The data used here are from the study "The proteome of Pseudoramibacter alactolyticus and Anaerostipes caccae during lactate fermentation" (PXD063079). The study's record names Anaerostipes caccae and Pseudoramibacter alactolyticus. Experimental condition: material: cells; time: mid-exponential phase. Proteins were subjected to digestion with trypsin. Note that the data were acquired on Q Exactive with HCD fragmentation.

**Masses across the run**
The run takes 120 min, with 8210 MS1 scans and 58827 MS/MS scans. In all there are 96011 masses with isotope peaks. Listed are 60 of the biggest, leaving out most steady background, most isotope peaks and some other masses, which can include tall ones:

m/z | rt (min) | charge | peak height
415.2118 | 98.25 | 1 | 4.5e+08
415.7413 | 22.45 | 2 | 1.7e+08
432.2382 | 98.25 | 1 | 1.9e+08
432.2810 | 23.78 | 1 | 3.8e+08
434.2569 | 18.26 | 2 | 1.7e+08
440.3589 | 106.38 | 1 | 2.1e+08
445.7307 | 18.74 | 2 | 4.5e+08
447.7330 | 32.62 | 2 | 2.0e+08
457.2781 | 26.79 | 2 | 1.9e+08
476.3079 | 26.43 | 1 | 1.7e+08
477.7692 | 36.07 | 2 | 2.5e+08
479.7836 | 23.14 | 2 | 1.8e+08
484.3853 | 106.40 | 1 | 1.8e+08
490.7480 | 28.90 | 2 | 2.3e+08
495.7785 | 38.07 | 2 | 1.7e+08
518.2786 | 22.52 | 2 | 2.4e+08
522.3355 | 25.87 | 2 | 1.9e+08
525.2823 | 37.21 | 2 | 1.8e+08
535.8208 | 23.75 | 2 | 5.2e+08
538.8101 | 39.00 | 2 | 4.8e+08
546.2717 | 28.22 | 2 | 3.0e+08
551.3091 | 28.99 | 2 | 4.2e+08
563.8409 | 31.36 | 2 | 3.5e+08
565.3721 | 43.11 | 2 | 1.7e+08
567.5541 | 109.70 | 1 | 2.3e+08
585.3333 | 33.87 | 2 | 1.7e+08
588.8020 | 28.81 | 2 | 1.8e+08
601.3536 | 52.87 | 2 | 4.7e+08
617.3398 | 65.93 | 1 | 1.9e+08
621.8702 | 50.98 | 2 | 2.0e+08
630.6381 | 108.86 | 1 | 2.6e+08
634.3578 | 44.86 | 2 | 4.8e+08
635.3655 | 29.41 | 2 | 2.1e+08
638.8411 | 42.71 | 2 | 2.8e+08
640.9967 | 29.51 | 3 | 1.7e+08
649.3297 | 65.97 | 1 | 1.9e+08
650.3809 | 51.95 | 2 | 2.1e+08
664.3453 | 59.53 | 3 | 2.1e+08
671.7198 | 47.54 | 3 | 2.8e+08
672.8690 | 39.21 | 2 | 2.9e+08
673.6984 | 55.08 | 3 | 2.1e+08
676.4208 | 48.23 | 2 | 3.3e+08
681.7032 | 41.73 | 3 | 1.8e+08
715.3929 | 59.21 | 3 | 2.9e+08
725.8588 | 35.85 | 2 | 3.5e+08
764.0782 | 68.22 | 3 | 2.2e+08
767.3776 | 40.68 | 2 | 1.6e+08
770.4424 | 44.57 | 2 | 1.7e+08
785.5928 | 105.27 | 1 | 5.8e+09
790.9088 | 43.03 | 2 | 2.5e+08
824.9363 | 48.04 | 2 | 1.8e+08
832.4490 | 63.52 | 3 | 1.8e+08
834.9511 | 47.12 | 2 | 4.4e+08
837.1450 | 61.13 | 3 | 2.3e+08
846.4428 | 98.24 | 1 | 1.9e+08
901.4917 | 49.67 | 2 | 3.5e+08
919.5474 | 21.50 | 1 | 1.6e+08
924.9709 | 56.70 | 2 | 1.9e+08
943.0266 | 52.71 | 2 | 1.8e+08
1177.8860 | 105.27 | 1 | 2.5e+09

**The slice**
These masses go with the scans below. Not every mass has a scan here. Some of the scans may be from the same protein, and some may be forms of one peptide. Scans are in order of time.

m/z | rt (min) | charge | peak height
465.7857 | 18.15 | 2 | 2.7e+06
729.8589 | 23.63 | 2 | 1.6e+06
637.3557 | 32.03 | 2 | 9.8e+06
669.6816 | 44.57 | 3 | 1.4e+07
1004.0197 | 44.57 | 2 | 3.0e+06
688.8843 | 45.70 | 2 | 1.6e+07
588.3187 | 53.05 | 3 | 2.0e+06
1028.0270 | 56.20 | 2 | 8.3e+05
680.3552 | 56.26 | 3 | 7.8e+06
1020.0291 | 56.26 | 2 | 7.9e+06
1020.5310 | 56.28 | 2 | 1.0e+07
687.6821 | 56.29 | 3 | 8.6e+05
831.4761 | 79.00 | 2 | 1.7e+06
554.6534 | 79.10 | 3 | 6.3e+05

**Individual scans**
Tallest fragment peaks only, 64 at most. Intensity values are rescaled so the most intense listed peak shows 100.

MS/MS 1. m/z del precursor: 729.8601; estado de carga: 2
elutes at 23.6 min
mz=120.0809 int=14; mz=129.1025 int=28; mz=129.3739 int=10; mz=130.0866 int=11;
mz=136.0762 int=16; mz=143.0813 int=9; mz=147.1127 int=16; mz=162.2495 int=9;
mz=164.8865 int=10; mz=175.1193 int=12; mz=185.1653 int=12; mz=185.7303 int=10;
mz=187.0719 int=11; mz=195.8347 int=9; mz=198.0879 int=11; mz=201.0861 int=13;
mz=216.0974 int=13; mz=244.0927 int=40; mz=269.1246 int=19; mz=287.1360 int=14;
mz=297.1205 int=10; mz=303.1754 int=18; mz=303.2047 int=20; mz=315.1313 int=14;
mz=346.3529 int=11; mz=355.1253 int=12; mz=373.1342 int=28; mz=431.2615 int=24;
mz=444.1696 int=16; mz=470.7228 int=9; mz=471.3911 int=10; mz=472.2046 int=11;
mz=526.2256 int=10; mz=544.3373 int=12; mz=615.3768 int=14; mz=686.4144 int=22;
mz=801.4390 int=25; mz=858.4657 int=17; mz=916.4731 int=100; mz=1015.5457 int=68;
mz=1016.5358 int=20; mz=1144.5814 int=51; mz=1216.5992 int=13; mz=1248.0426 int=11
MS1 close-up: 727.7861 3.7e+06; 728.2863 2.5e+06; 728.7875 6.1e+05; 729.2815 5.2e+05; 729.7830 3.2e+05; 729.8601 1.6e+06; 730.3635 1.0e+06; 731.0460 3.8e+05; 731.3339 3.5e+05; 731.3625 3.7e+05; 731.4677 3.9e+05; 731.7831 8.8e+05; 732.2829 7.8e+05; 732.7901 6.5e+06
Peak annotations:
- y1, 147.1127
- y3, 303.2047
- y4, 431.2615
- y5, 544.3373
- y6, 615.3768
- y7, 686.4144
- y8, 801.4390
- y9, 916.4731
- y10, 1015.5457
- y11, 1144.5814
- b2, 187.0719
- b3, 244.0927
- b4, 315.1313
- b5, 444.1696
- y1-18, 129.1025
- y1-17, 130.0866
- b4-18, 297.1205
- a3, 216.0974
- a4, 287.1360
- AA internal, 143.0813
- AE internal, 201.0861
- N[Deamidated]GAE internal, 373.1342
Call: AN[Deamidated]GAEVDDAAIQGVK
Confidence: 0.98
Source protein: PTS system, mannose/fructose/sorbose family, IID component (ANACAC_03620, B0MJ15, Anaerostipes caccae)

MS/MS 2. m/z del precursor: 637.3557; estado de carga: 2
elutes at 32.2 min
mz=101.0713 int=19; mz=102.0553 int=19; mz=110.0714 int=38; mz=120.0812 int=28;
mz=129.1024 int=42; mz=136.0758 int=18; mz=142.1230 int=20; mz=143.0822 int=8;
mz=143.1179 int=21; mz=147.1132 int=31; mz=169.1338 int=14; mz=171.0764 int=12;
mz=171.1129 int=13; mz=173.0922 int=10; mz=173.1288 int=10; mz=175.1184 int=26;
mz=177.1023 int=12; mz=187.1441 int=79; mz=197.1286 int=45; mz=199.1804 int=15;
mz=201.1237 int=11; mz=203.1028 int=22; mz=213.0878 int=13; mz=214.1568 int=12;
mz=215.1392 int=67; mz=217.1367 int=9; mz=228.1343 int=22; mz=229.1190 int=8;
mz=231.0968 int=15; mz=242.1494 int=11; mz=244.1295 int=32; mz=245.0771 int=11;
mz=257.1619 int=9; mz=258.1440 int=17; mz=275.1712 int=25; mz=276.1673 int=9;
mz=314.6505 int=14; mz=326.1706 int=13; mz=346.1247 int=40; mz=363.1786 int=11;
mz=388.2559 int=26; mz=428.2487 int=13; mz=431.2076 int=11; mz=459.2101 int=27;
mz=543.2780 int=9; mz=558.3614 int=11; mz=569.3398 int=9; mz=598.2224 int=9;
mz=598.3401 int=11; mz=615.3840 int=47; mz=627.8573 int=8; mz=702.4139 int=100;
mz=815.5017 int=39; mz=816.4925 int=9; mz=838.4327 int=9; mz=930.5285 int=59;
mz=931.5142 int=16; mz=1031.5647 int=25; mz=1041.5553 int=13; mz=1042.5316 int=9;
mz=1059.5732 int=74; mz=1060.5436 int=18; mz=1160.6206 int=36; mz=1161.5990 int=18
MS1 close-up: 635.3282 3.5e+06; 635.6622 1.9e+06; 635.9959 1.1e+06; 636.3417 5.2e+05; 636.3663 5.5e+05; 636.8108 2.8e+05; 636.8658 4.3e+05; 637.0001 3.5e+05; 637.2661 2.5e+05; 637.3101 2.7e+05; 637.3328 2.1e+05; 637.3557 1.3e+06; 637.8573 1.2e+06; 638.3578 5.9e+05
Peak annotations:
- y1, 147.1132
- y2, 275.1712
- y3, 388.2559
- y5, 558.3614
- y6, 615.3840
- y7, 702.4139
- y8, 815.5017
- y9, 930.5285
- y10, 1059.5732
- y11, 1160.6206
- b2, 215.1392
- b4, 459.2101
- y1-18, 129.1024
- y2-18, 257.1619
- y2-17, 258.1440
- y10-18, 1041.5553
- b2-18, 197.1286
- b3-18, 326.1706
- a2, 187.1441
- GL-28 internal, 143.1179
- GL internal, 171.1129
- LS-28 internal, 173.1288
- LS internal, 201.1237
- TE-28 internal, 203.1028
- TE-18 internal, 213.0878
- LQ-28 internal, 214.1568
- GGL internal, 228.1343
- DL internal, 229.1190
- TE internal, 231.0968
- LQ internal, 242.1494
- ED internal, 245.0771
- TED internal, 346.1247
- immonium Q, 101.0713
- immonium E, 102.0553
Call: ITEDLSGGLLQK
Confidence: 0.99
Source protein: PTS system, mannose/fructose/sorbose family, IID component (ANACAC_03620, B0MJ15, Anaerostipes caccae)

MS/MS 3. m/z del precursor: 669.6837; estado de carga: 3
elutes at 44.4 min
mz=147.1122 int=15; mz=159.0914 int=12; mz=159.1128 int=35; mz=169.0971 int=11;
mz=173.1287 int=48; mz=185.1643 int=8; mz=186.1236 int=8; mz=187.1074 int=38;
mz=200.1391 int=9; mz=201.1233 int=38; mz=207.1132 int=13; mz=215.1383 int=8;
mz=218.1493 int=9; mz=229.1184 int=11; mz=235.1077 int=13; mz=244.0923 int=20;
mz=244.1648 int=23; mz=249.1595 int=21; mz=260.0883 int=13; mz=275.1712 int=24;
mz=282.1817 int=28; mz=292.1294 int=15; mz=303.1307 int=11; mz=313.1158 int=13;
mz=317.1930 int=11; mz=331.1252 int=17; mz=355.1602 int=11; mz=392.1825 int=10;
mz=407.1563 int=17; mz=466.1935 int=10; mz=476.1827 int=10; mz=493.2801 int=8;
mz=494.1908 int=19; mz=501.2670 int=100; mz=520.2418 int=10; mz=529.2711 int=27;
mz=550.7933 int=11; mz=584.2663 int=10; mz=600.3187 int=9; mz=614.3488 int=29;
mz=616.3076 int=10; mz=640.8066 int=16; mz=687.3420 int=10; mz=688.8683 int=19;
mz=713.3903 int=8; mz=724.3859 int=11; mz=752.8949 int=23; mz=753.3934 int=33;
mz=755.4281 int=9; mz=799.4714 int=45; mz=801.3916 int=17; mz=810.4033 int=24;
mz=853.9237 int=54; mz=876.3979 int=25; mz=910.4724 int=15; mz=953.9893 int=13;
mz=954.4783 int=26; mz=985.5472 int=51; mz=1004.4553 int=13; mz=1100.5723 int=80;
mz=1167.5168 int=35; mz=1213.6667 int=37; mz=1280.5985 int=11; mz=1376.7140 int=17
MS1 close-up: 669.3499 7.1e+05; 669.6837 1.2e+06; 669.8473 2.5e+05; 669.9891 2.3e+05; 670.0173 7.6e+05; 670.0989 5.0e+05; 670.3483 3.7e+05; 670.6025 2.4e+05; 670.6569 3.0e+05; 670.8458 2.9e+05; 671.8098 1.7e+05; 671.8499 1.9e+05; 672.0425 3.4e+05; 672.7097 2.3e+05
Peak annotations:
- y1, 147.1122
- y2, 218.1493
- y3, 275.1712
- y5, 501.2670
- y6, 614.3488
- y8, 799.4714
- y9, 985.5472
- y9^2, 493.2801
- y10, 1100.5723
- y10^2, 550.7933
- y11, 1213.6667
- y12, 1376.7140
- y12^2, 688.8683
- y13^2, 724.3859
- y14^2, 752.8949
- y15^2, 810.4033
- y16^2, 853.9237
- y17^2, 910.4724
- y18^2, 953.9893
- b2, 187.1074
- b14^2, 753.3934
- y2-18, 200.1391
- y2-17, 201.1233
- y15-18^2, 801.3916
- b2-18, 169.0971
- b3-18, 282.1817
- a2, 159.1128
- GK internal, 186.1236
- AY-28 internal, 207.1132
- ID internal, 229.1184
- AY internal, 235.1077
- DGA internal, 244.0923
- SDG internal, 260.0883
- GAY internal, 292.1294
- SDGA internal, 331.1252
- PEGA internal, 355.1602
- YID internal, 392.1825
- DGAY internal, 407.1563
- immonium W, 159.0914
Call: VSLSDGAYIDWGKLPEGAK picked at isotope +1
Confidence: 0.99
Source protein: PTS system, mannose/fructose/sorbose family, IID component (ANACAC_03620, B0MJ15, Anaerostipes caccae)

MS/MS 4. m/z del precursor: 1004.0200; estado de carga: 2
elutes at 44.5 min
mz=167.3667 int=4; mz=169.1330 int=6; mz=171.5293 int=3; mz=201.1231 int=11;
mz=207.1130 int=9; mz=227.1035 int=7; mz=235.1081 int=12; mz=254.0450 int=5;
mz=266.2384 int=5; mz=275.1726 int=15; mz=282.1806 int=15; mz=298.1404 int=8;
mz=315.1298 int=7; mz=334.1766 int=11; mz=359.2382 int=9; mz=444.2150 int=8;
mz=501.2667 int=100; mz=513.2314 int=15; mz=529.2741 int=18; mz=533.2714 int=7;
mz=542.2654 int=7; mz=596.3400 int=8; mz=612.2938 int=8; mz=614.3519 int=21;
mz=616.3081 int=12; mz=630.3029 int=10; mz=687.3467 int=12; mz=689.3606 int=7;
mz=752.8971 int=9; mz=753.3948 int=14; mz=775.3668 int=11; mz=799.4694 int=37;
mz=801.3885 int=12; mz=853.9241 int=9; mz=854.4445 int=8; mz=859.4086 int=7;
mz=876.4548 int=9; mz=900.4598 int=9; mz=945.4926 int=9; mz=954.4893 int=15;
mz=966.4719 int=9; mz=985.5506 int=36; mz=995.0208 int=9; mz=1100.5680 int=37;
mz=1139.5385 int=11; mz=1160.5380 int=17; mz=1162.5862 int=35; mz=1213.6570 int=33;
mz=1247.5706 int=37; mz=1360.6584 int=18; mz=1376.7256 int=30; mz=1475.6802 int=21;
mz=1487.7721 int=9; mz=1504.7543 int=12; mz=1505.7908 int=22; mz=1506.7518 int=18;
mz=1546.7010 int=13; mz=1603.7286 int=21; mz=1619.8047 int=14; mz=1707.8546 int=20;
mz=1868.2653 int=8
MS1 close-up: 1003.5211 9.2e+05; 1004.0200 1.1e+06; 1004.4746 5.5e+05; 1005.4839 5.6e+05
Peak annotations:
- y3, 275.1726
- y5, 501.2667
- y6, 614.3519
- y8, 799.4694
- y9, 985.5506
- y10, 1100.5680
- y11, 1213.6570
- y12, 1376.7256
- y14^2, 752.8971
- y15, 1619.8047
- y16^2, 853.9241
- b7, 630.3029
- b14, 1505.7908
- b14^2, 753.3948
- y2-17, 201.1231
- y6-18, 596.3400
- b3-18, 282.1806
- b7-18, 612.2938
- b8-18, 775.3668
- b14-18, 1487.7721
- AY-28 internal, 207.1130
- PE internal, 227.1035
- AY internal, 235.1081
Call: VSLSDGAYIDWGKLPEGAK picked at isotope +1
Confidence: 0.99
Source protein: PTS system, mannose/fructose/sorbose family, IID component (ANACAC_03620, B0MJ15, Anaerostipes caccae)

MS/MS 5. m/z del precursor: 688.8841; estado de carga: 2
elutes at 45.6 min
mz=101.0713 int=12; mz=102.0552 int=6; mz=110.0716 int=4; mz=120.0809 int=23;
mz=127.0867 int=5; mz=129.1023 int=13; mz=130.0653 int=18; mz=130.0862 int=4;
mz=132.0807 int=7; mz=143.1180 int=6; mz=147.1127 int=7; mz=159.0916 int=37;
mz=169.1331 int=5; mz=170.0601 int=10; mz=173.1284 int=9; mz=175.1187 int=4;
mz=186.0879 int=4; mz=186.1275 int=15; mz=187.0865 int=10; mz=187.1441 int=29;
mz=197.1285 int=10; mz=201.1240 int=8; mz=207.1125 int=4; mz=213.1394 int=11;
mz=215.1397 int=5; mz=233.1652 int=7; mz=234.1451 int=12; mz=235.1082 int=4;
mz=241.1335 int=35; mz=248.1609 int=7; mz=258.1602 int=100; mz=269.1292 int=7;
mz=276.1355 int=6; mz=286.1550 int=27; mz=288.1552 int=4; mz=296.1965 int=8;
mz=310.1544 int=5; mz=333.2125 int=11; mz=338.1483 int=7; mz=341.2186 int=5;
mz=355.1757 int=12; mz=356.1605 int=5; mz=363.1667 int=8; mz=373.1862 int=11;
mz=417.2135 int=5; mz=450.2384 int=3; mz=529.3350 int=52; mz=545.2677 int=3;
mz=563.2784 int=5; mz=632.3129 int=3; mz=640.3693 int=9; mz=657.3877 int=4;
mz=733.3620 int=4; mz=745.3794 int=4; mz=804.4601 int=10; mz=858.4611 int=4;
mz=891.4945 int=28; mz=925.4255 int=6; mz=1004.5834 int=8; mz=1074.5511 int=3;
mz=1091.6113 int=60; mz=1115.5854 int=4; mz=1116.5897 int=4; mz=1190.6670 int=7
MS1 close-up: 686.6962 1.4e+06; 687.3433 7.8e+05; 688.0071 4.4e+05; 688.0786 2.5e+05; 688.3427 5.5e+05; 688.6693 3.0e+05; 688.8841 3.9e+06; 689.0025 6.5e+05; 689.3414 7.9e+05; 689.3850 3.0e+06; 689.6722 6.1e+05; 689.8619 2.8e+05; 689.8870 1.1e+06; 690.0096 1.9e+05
Peak annotations:
- y1, 147.1127
- y2, 234.1451
- y3, 333.2125
- y5, 529.3350
- y6, 657.3877
- y7, 804.4601
- y8, 891.4945
- y9, 1004.5834
- y10, 1091.6113
- y11, 1190.6670
- b2, 286.1550
- b3, 373.1862
- y1-18, 129.1023
- y1-17, 130.0862
- y6-17, 640.3693
- b3-18, 355.1757
- a2, 258.1602
- PV-28 internal, 169.1331
- SI-28 internal, 173.1284
- PV internal, 197.1285
- SI internal, 201.1240
- SF-28 internal, 207.1125
- SF internal, 235.1082
- FQ internal, 276.1355
- SIS internal, 288.1552
- PVV internal, 296.1965
- SFQ internal, 363.1667
- immonium Q, 101.0713
- immonium F, 120.0809
- immonium W, 159.0916
Call: WVSISFQPVVSK
Confidence: 0.99
Source protein: PTS system, mannose/fructose/sorbose family, IID component (ANACAC_03620, B0MJ15, Anaerostipes caccae)

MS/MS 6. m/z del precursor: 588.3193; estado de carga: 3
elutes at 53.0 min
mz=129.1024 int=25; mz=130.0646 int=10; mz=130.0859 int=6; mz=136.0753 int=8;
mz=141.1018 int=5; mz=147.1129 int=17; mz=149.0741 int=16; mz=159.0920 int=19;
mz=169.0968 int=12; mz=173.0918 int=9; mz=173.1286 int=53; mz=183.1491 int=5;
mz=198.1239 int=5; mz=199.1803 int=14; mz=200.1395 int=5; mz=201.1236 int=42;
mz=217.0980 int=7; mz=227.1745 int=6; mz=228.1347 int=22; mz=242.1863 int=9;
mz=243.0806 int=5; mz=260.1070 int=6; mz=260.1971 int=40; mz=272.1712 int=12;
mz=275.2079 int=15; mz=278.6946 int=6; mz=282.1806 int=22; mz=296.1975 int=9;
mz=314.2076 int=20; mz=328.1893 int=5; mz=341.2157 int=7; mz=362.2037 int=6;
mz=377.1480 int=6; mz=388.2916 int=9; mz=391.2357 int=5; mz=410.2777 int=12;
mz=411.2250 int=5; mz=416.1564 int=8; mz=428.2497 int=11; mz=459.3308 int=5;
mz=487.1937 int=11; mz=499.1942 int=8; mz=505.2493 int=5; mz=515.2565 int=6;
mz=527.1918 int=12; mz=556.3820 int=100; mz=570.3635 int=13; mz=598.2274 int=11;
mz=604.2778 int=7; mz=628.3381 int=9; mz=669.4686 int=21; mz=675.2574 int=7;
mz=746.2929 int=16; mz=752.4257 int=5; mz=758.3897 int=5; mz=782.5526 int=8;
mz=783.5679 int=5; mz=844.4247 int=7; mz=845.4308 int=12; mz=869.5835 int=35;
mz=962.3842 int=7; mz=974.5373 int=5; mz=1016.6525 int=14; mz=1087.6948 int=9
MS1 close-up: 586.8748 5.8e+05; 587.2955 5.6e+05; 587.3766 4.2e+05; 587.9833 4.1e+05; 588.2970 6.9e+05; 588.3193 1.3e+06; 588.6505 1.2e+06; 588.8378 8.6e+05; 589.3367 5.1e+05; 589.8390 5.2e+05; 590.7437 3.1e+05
Peak annotations:
- y1, 147.1129
- y2, 275.2079
- y3, 388.2916
- y4, 459.3308
- y5, 556.3820
- y5^2, 278.6946
- y6, 669.4686
- y7, 782.5526
- y8, 869.5835
- y9, 1016.6525
- y10, 1087.6948
- b2, 260.1070
- b6, 675.2574
- b7, 746.2929
- y1-18, 129.1024
- y1-17, 130.0859
- b2-17, 243.0806
- b9-18, 962.3842
- IPA internal, 282.1806
- SII-18 internal, 296.1975
- SII internal, 314.2076
- PAIK internal, 410.2777
- N[Deamidated]GGW internal, 416.1564
- immonium W, 159.0920
Call: MQN[Deamidated]GGWAFSIIPAIKK picked at isotope +1
Confidence: 0.90
Source protein: PTS system, mannose/fructose/sorbose family, IID component (ANACAC_03620, B0MJ15, Anaerostipes caccae)

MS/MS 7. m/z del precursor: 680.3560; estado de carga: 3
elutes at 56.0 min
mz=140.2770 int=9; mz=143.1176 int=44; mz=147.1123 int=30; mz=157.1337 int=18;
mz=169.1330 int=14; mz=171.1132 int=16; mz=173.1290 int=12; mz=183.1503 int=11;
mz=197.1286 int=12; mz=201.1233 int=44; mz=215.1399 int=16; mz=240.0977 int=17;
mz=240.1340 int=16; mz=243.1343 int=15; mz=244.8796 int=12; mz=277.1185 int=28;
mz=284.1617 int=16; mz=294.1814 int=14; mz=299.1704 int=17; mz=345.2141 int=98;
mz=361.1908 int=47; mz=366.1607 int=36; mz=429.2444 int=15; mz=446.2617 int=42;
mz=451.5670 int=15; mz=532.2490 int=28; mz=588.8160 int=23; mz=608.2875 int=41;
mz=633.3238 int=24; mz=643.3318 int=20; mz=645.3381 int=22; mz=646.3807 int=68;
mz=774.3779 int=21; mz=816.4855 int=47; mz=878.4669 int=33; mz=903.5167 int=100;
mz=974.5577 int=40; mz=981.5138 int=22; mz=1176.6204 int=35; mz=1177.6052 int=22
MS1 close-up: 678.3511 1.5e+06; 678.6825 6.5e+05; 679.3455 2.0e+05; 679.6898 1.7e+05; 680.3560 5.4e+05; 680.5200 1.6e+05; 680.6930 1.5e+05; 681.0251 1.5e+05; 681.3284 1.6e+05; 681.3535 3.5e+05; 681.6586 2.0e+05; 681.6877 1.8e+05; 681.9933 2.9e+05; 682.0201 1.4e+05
Peak annotations:
- y1, 147.1123
- y3, 345.2141
- y4, 446.2617
- y6, 646.3807
- y8, 816.4855
- y9, 903.5167
- y10, 974.5577
- b2, 171.1132
- b3, 299.1704
- b6, 645.3381
- b7, 774.3779
- a2, 143.1176
- LS-28 internal, 173.1290
- LT-18 internal, 197.1286
- LS internal, 201.1233
- LT internal, 215.1399
- FE internal, 277.1185
Call: GIQQAFEQYASGLSLTPTK
Confidence: 0.99
Source protein: PTS system, mannose/fructose/sorbose family, IID component (ANACAC_03620, B0MJ15, Anaerostipes caccae)

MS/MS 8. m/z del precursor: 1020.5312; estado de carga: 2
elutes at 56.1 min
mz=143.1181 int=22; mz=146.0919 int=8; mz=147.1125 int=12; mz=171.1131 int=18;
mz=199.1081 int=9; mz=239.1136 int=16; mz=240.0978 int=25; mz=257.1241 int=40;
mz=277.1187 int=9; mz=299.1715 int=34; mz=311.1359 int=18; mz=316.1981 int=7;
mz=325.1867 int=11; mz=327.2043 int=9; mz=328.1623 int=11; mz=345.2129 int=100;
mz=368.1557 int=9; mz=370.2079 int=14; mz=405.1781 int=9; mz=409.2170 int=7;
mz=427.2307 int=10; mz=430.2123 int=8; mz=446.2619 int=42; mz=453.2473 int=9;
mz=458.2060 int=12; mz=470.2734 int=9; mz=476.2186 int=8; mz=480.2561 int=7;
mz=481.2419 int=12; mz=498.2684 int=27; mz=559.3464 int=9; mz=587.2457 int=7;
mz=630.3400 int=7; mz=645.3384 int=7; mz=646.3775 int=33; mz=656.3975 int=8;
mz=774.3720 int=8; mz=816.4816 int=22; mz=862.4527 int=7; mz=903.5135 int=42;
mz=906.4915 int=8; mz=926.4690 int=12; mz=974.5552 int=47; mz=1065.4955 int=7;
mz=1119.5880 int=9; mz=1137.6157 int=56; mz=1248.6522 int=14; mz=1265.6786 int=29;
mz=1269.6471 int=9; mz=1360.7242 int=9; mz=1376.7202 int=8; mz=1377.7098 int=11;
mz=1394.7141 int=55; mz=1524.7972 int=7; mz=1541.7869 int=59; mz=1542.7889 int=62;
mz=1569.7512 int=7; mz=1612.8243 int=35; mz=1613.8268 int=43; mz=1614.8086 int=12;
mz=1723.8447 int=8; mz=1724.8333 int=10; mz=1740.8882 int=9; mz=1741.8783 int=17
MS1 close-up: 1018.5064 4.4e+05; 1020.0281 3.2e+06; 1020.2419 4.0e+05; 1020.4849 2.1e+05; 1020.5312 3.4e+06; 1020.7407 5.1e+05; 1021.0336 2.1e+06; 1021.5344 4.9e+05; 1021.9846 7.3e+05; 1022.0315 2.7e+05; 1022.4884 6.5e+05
Peak annotations:
- y1, 147.1125
- y3, 345.2129
- y4, 446.2619
- y5, 559.3464
- y6, 646.3775
- y8, 816.4816
- y9, 903.5135
- y10, 974.5552
- y11, 1137.6157
- y12, 1265.6786
- y13, 1394.7141
- y14, 1541.7869
- y15, 1612.8243
- y16, 1740.8882
- b2, 171.1131
- b3, 299.1715
- b4, 427.2307
- b5, 498.2684
- b6, 645.3384
- b7, 774.3720
- b9, 1065.4955
- y3-18, 327.2043
- y12-17, 1248.6522
- y13-18, 1376.7202
- y13-17, 1377.7098
- y16-17, 1723.8447
- y17-17^2, 926.4690
- b4-18, 409.2170
- b5-18, 480.2561
- b5-17, 481.2419
- a2, 143.1181
- a5, 470.2734
- TP internal, 199.1081
- QQ internal, 257.1241
- FE internal, 277.1187
- QQA internal, 328.1623
- IQQ internal, 370.2079
- FEQ internal, 405.1781
- y14 isotope, 1542.7889
- y15 isotope, 1613.8268
- y16 isotope, 1741.8783
Call: GIQQAFEQYASGLSLTPTK picked at isotope +1
Confidence: 0.99
Source protein: PTS system, mannose/fructose/sorbose family, IID component (ANACAC_03620, B0MJ15, Anaerostipes caccae)

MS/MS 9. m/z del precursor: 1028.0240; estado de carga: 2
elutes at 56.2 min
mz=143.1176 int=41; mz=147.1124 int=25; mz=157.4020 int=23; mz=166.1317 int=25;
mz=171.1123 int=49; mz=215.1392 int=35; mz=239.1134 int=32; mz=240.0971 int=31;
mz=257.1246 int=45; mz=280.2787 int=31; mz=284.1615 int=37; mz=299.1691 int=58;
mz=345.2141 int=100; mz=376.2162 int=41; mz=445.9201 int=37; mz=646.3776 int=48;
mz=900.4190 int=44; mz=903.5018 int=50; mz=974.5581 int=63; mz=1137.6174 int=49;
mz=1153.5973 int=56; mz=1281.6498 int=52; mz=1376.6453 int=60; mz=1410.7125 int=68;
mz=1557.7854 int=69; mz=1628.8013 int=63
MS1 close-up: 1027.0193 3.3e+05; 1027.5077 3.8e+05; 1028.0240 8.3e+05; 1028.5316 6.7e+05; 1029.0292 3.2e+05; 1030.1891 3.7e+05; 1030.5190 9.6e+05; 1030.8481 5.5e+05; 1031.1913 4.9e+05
Peak annotations: no assignments
Call: no reliable match

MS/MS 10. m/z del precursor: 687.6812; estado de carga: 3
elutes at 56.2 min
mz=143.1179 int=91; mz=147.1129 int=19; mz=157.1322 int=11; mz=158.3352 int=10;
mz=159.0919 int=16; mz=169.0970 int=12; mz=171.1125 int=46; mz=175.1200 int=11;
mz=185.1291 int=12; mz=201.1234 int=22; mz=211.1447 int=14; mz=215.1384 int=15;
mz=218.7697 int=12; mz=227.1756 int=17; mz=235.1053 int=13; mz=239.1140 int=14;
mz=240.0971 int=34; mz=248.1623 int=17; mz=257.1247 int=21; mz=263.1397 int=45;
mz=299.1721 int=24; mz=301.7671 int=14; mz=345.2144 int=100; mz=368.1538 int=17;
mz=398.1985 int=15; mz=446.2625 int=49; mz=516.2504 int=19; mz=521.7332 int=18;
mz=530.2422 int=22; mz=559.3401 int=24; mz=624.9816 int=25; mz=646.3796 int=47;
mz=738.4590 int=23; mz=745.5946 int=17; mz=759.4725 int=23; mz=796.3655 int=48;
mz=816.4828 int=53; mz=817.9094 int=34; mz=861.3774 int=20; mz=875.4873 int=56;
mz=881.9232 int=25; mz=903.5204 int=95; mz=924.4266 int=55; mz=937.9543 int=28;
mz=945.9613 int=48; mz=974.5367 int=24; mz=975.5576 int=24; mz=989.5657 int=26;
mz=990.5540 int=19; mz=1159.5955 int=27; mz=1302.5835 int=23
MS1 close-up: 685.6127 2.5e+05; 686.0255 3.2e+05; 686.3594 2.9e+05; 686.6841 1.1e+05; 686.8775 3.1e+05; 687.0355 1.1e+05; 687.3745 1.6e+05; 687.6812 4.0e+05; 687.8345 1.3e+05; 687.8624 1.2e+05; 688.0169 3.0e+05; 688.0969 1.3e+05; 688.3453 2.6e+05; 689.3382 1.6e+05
Against scan 7, the neutral mass is about 21.98 Da heavier. The peaks in common include that scan's b3, y1, y3, y4, y6, y8, y9 and y10. Moved by the same mass: that scan's b7 to 796.3655.
Peak annotations:
- y1, 147.1129
- y2, 248.1623
- y3, 345.2144
- y4, 446.2625
- y5, 559.3401
- y6, 646.3796
- y7, 759.4725
- y8, 816.4828
- y9, 903.5204
- y10, 974.5367
- y15^2, 817.9094
- y16^2, 881.9232
- y17^2, 945.9613
- b2, 171.1125
- b3, 299.1721
- b7, 796.3655
- b8, 924.4266
- b12, 1302.5835
- a2, 143.1179
- LS internal, 201.1234
- LT internal, 215.1384
- QQ internal, 257.1247
Call: GIQQAFEQYASGLSLTPTK plus a sodium ion in place of a proton (+21.982 Da), site not determined
Confidence: 0.90
Source protein: PTS system, mannose/fructose/sorbose family, IID component (ANACAC_03620, B0MJ15, Anaerostipes caccae)

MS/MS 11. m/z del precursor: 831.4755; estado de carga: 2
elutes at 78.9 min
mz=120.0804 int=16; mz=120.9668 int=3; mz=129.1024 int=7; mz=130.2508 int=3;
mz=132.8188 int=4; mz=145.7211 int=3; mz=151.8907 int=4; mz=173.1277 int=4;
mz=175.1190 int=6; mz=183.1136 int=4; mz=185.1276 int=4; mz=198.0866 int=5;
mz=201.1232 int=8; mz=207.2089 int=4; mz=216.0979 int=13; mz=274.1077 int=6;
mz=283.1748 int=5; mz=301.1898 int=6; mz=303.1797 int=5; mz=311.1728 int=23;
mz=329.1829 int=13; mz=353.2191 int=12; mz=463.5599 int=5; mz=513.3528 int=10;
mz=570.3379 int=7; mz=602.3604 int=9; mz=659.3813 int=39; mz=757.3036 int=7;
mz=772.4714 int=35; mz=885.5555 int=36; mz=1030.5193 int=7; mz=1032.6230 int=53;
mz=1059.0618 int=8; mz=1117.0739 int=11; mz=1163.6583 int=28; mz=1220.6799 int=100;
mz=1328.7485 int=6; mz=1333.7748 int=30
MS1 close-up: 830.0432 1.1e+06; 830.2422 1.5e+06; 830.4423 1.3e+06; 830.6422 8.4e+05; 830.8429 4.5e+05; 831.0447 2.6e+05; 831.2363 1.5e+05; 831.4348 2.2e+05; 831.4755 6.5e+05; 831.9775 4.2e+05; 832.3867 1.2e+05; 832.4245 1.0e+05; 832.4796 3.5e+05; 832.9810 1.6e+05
Peak annotations:
- y1, 175.1190
- y2, 303.1797
- y5, 602.3604
- y6, 659.3813
- y7, 772.4714
- y8, 885.5555
- y9, 1032.6230
- y10, 1163.6583
- y11, 1220.6799
- y12, 1333.7748
- b3, 216.0979
- b4, 329.1829
- b3-18, 198.0866
- b4-18, 311.1728
- a4, 301.1898
- SI-28 internal, 173.1277
- SI-18 internal, 183.1136
- SI internal, 201.1232
- immonium F, 120.0804
Call: GASILGMFILGSLVQR
Confidence: 0.99
Source protein: PTS system, mannose/fructose/sorbose family, IID component (ANACAC_03620, B0MJ15, Anaerostipes caccae)

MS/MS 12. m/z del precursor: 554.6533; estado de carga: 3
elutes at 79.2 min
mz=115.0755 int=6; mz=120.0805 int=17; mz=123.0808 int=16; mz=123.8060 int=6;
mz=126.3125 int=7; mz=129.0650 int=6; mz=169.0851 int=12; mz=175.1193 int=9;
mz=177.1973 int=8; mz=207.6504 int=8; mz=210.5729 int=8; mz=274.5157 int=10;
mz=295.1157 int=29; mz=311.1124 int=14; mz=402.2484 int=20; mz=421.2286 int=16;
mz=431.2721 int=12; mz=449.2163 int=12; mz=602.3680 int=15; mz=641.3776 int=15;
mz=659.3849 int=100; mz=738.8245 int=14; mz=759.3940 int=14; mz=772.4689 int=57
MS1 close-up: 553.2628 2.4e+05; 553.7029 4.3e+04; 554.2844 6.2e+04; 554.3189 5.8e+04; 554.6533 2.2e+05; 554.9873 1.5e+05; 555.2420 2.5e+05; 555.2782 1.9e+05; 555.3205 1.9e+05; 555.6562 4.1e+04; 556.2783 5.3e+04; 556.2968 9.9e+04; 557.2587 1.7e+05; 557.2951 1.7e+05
Same neutral mass as scan 11, in a different charge state and at about the same time. Shared peaks include scan 11's y1, y5, y6 and y7.
Peak annotations:
- y1, 175.1193
- y3, 402.2484
- y5, 602.3680
- y6, 659.3849
- y7, 772.4689
- b2, 129.0650
- y6-18, 641.3776
- b8-18, 759.3940
- immonium F, 120.0805
Call: GASILGMFILGSLVQR
Confidence: 0.90
Source protein: PTS system, mannose/fructose/sorbose family, IID component (ANACAC_03620, B0MJ15, Anaerostipes caccae)

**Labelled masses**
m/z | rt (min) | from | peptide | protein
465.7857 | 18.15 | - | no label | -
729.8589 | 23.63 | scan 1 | AN[Deamidated]GAEVDDAAIQGVK | PTS system, mannose/fructose/sorbose family, IID component (B0MJ15)
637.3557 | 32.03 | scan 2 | ITEDLSGGLLQK | PTS system, mannose/fructose/sorbose family, IID component (B0MJ15)
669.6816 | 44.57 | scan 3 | VSLSDGAYIDWGKLPEGAK picked at isotope +1 | PTS system, mannose/fructose/sorbose family, IID component (B0MJ15)
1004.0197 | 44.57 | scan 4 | VSLSDGAYIDWGKLPEGAK picked at isotope +1 | PTS system, mannose/fructose/sorbose family, IID component (B0MJ15)
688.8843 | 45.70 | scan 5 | WVSISFQPVVSK | PTS system, mannose/fructose/sorbose family, IID component (B0MJ15)
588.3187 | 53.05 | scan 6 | MQN[Deamidated]GGWAFSIIPAIKK picked at isotope +1 | PTS system, mannose/fructose/sorbose family, IID component (B0MJ15)
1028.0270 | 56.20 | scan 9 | no label | -
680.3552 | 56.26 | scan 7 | GIQQAFEQYASGLSLTPTK | PTS system, mannose/fructose/sorbose family, IID component (B0MJ15)
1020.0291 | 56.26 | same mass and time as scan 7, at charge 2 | GIQQAFEQYASGLSLTPTK | PTS system, mannose/fructose/sorbose family, IID component (B0MJ15)
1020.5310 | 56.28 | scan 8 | GIQQAFEQYASGLSLTPTK picked at isotope +1 | PTS system, mannose/fructose/sorbose family, IID component (B0MJ15)
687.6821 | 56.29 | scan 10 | GIQQAFEQYASGLSLTPTK and a sodium ion in place of a proton (+21.982 Da), position not fixed by the fragments | PTS system, mannose/fructose/sorbose family, IID component (B0MJ15)
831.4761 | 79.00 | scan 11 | GASILGMFILGSLVQR | PTS system, mannose/fructose/sorbose family, IID component (B0MJ15)
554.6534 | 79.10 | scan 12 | GASILGMFILGSLVQR | PTS system, mannose/fructose/sorbose family, IID component (B0MJ15)

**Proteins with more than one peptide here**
- Scans 1, 2, 3, 4, 5, 6, 7, 8, 10, 11 and 12: 7 peptides of PTS system, mannose/fructose/sorbose family, IID component (ANACAC_03620, B0MJ15, Anaerostipes caccae). These scans cover residues 31-46, 87-101, 169-180 and 184-249 of its 303 residues.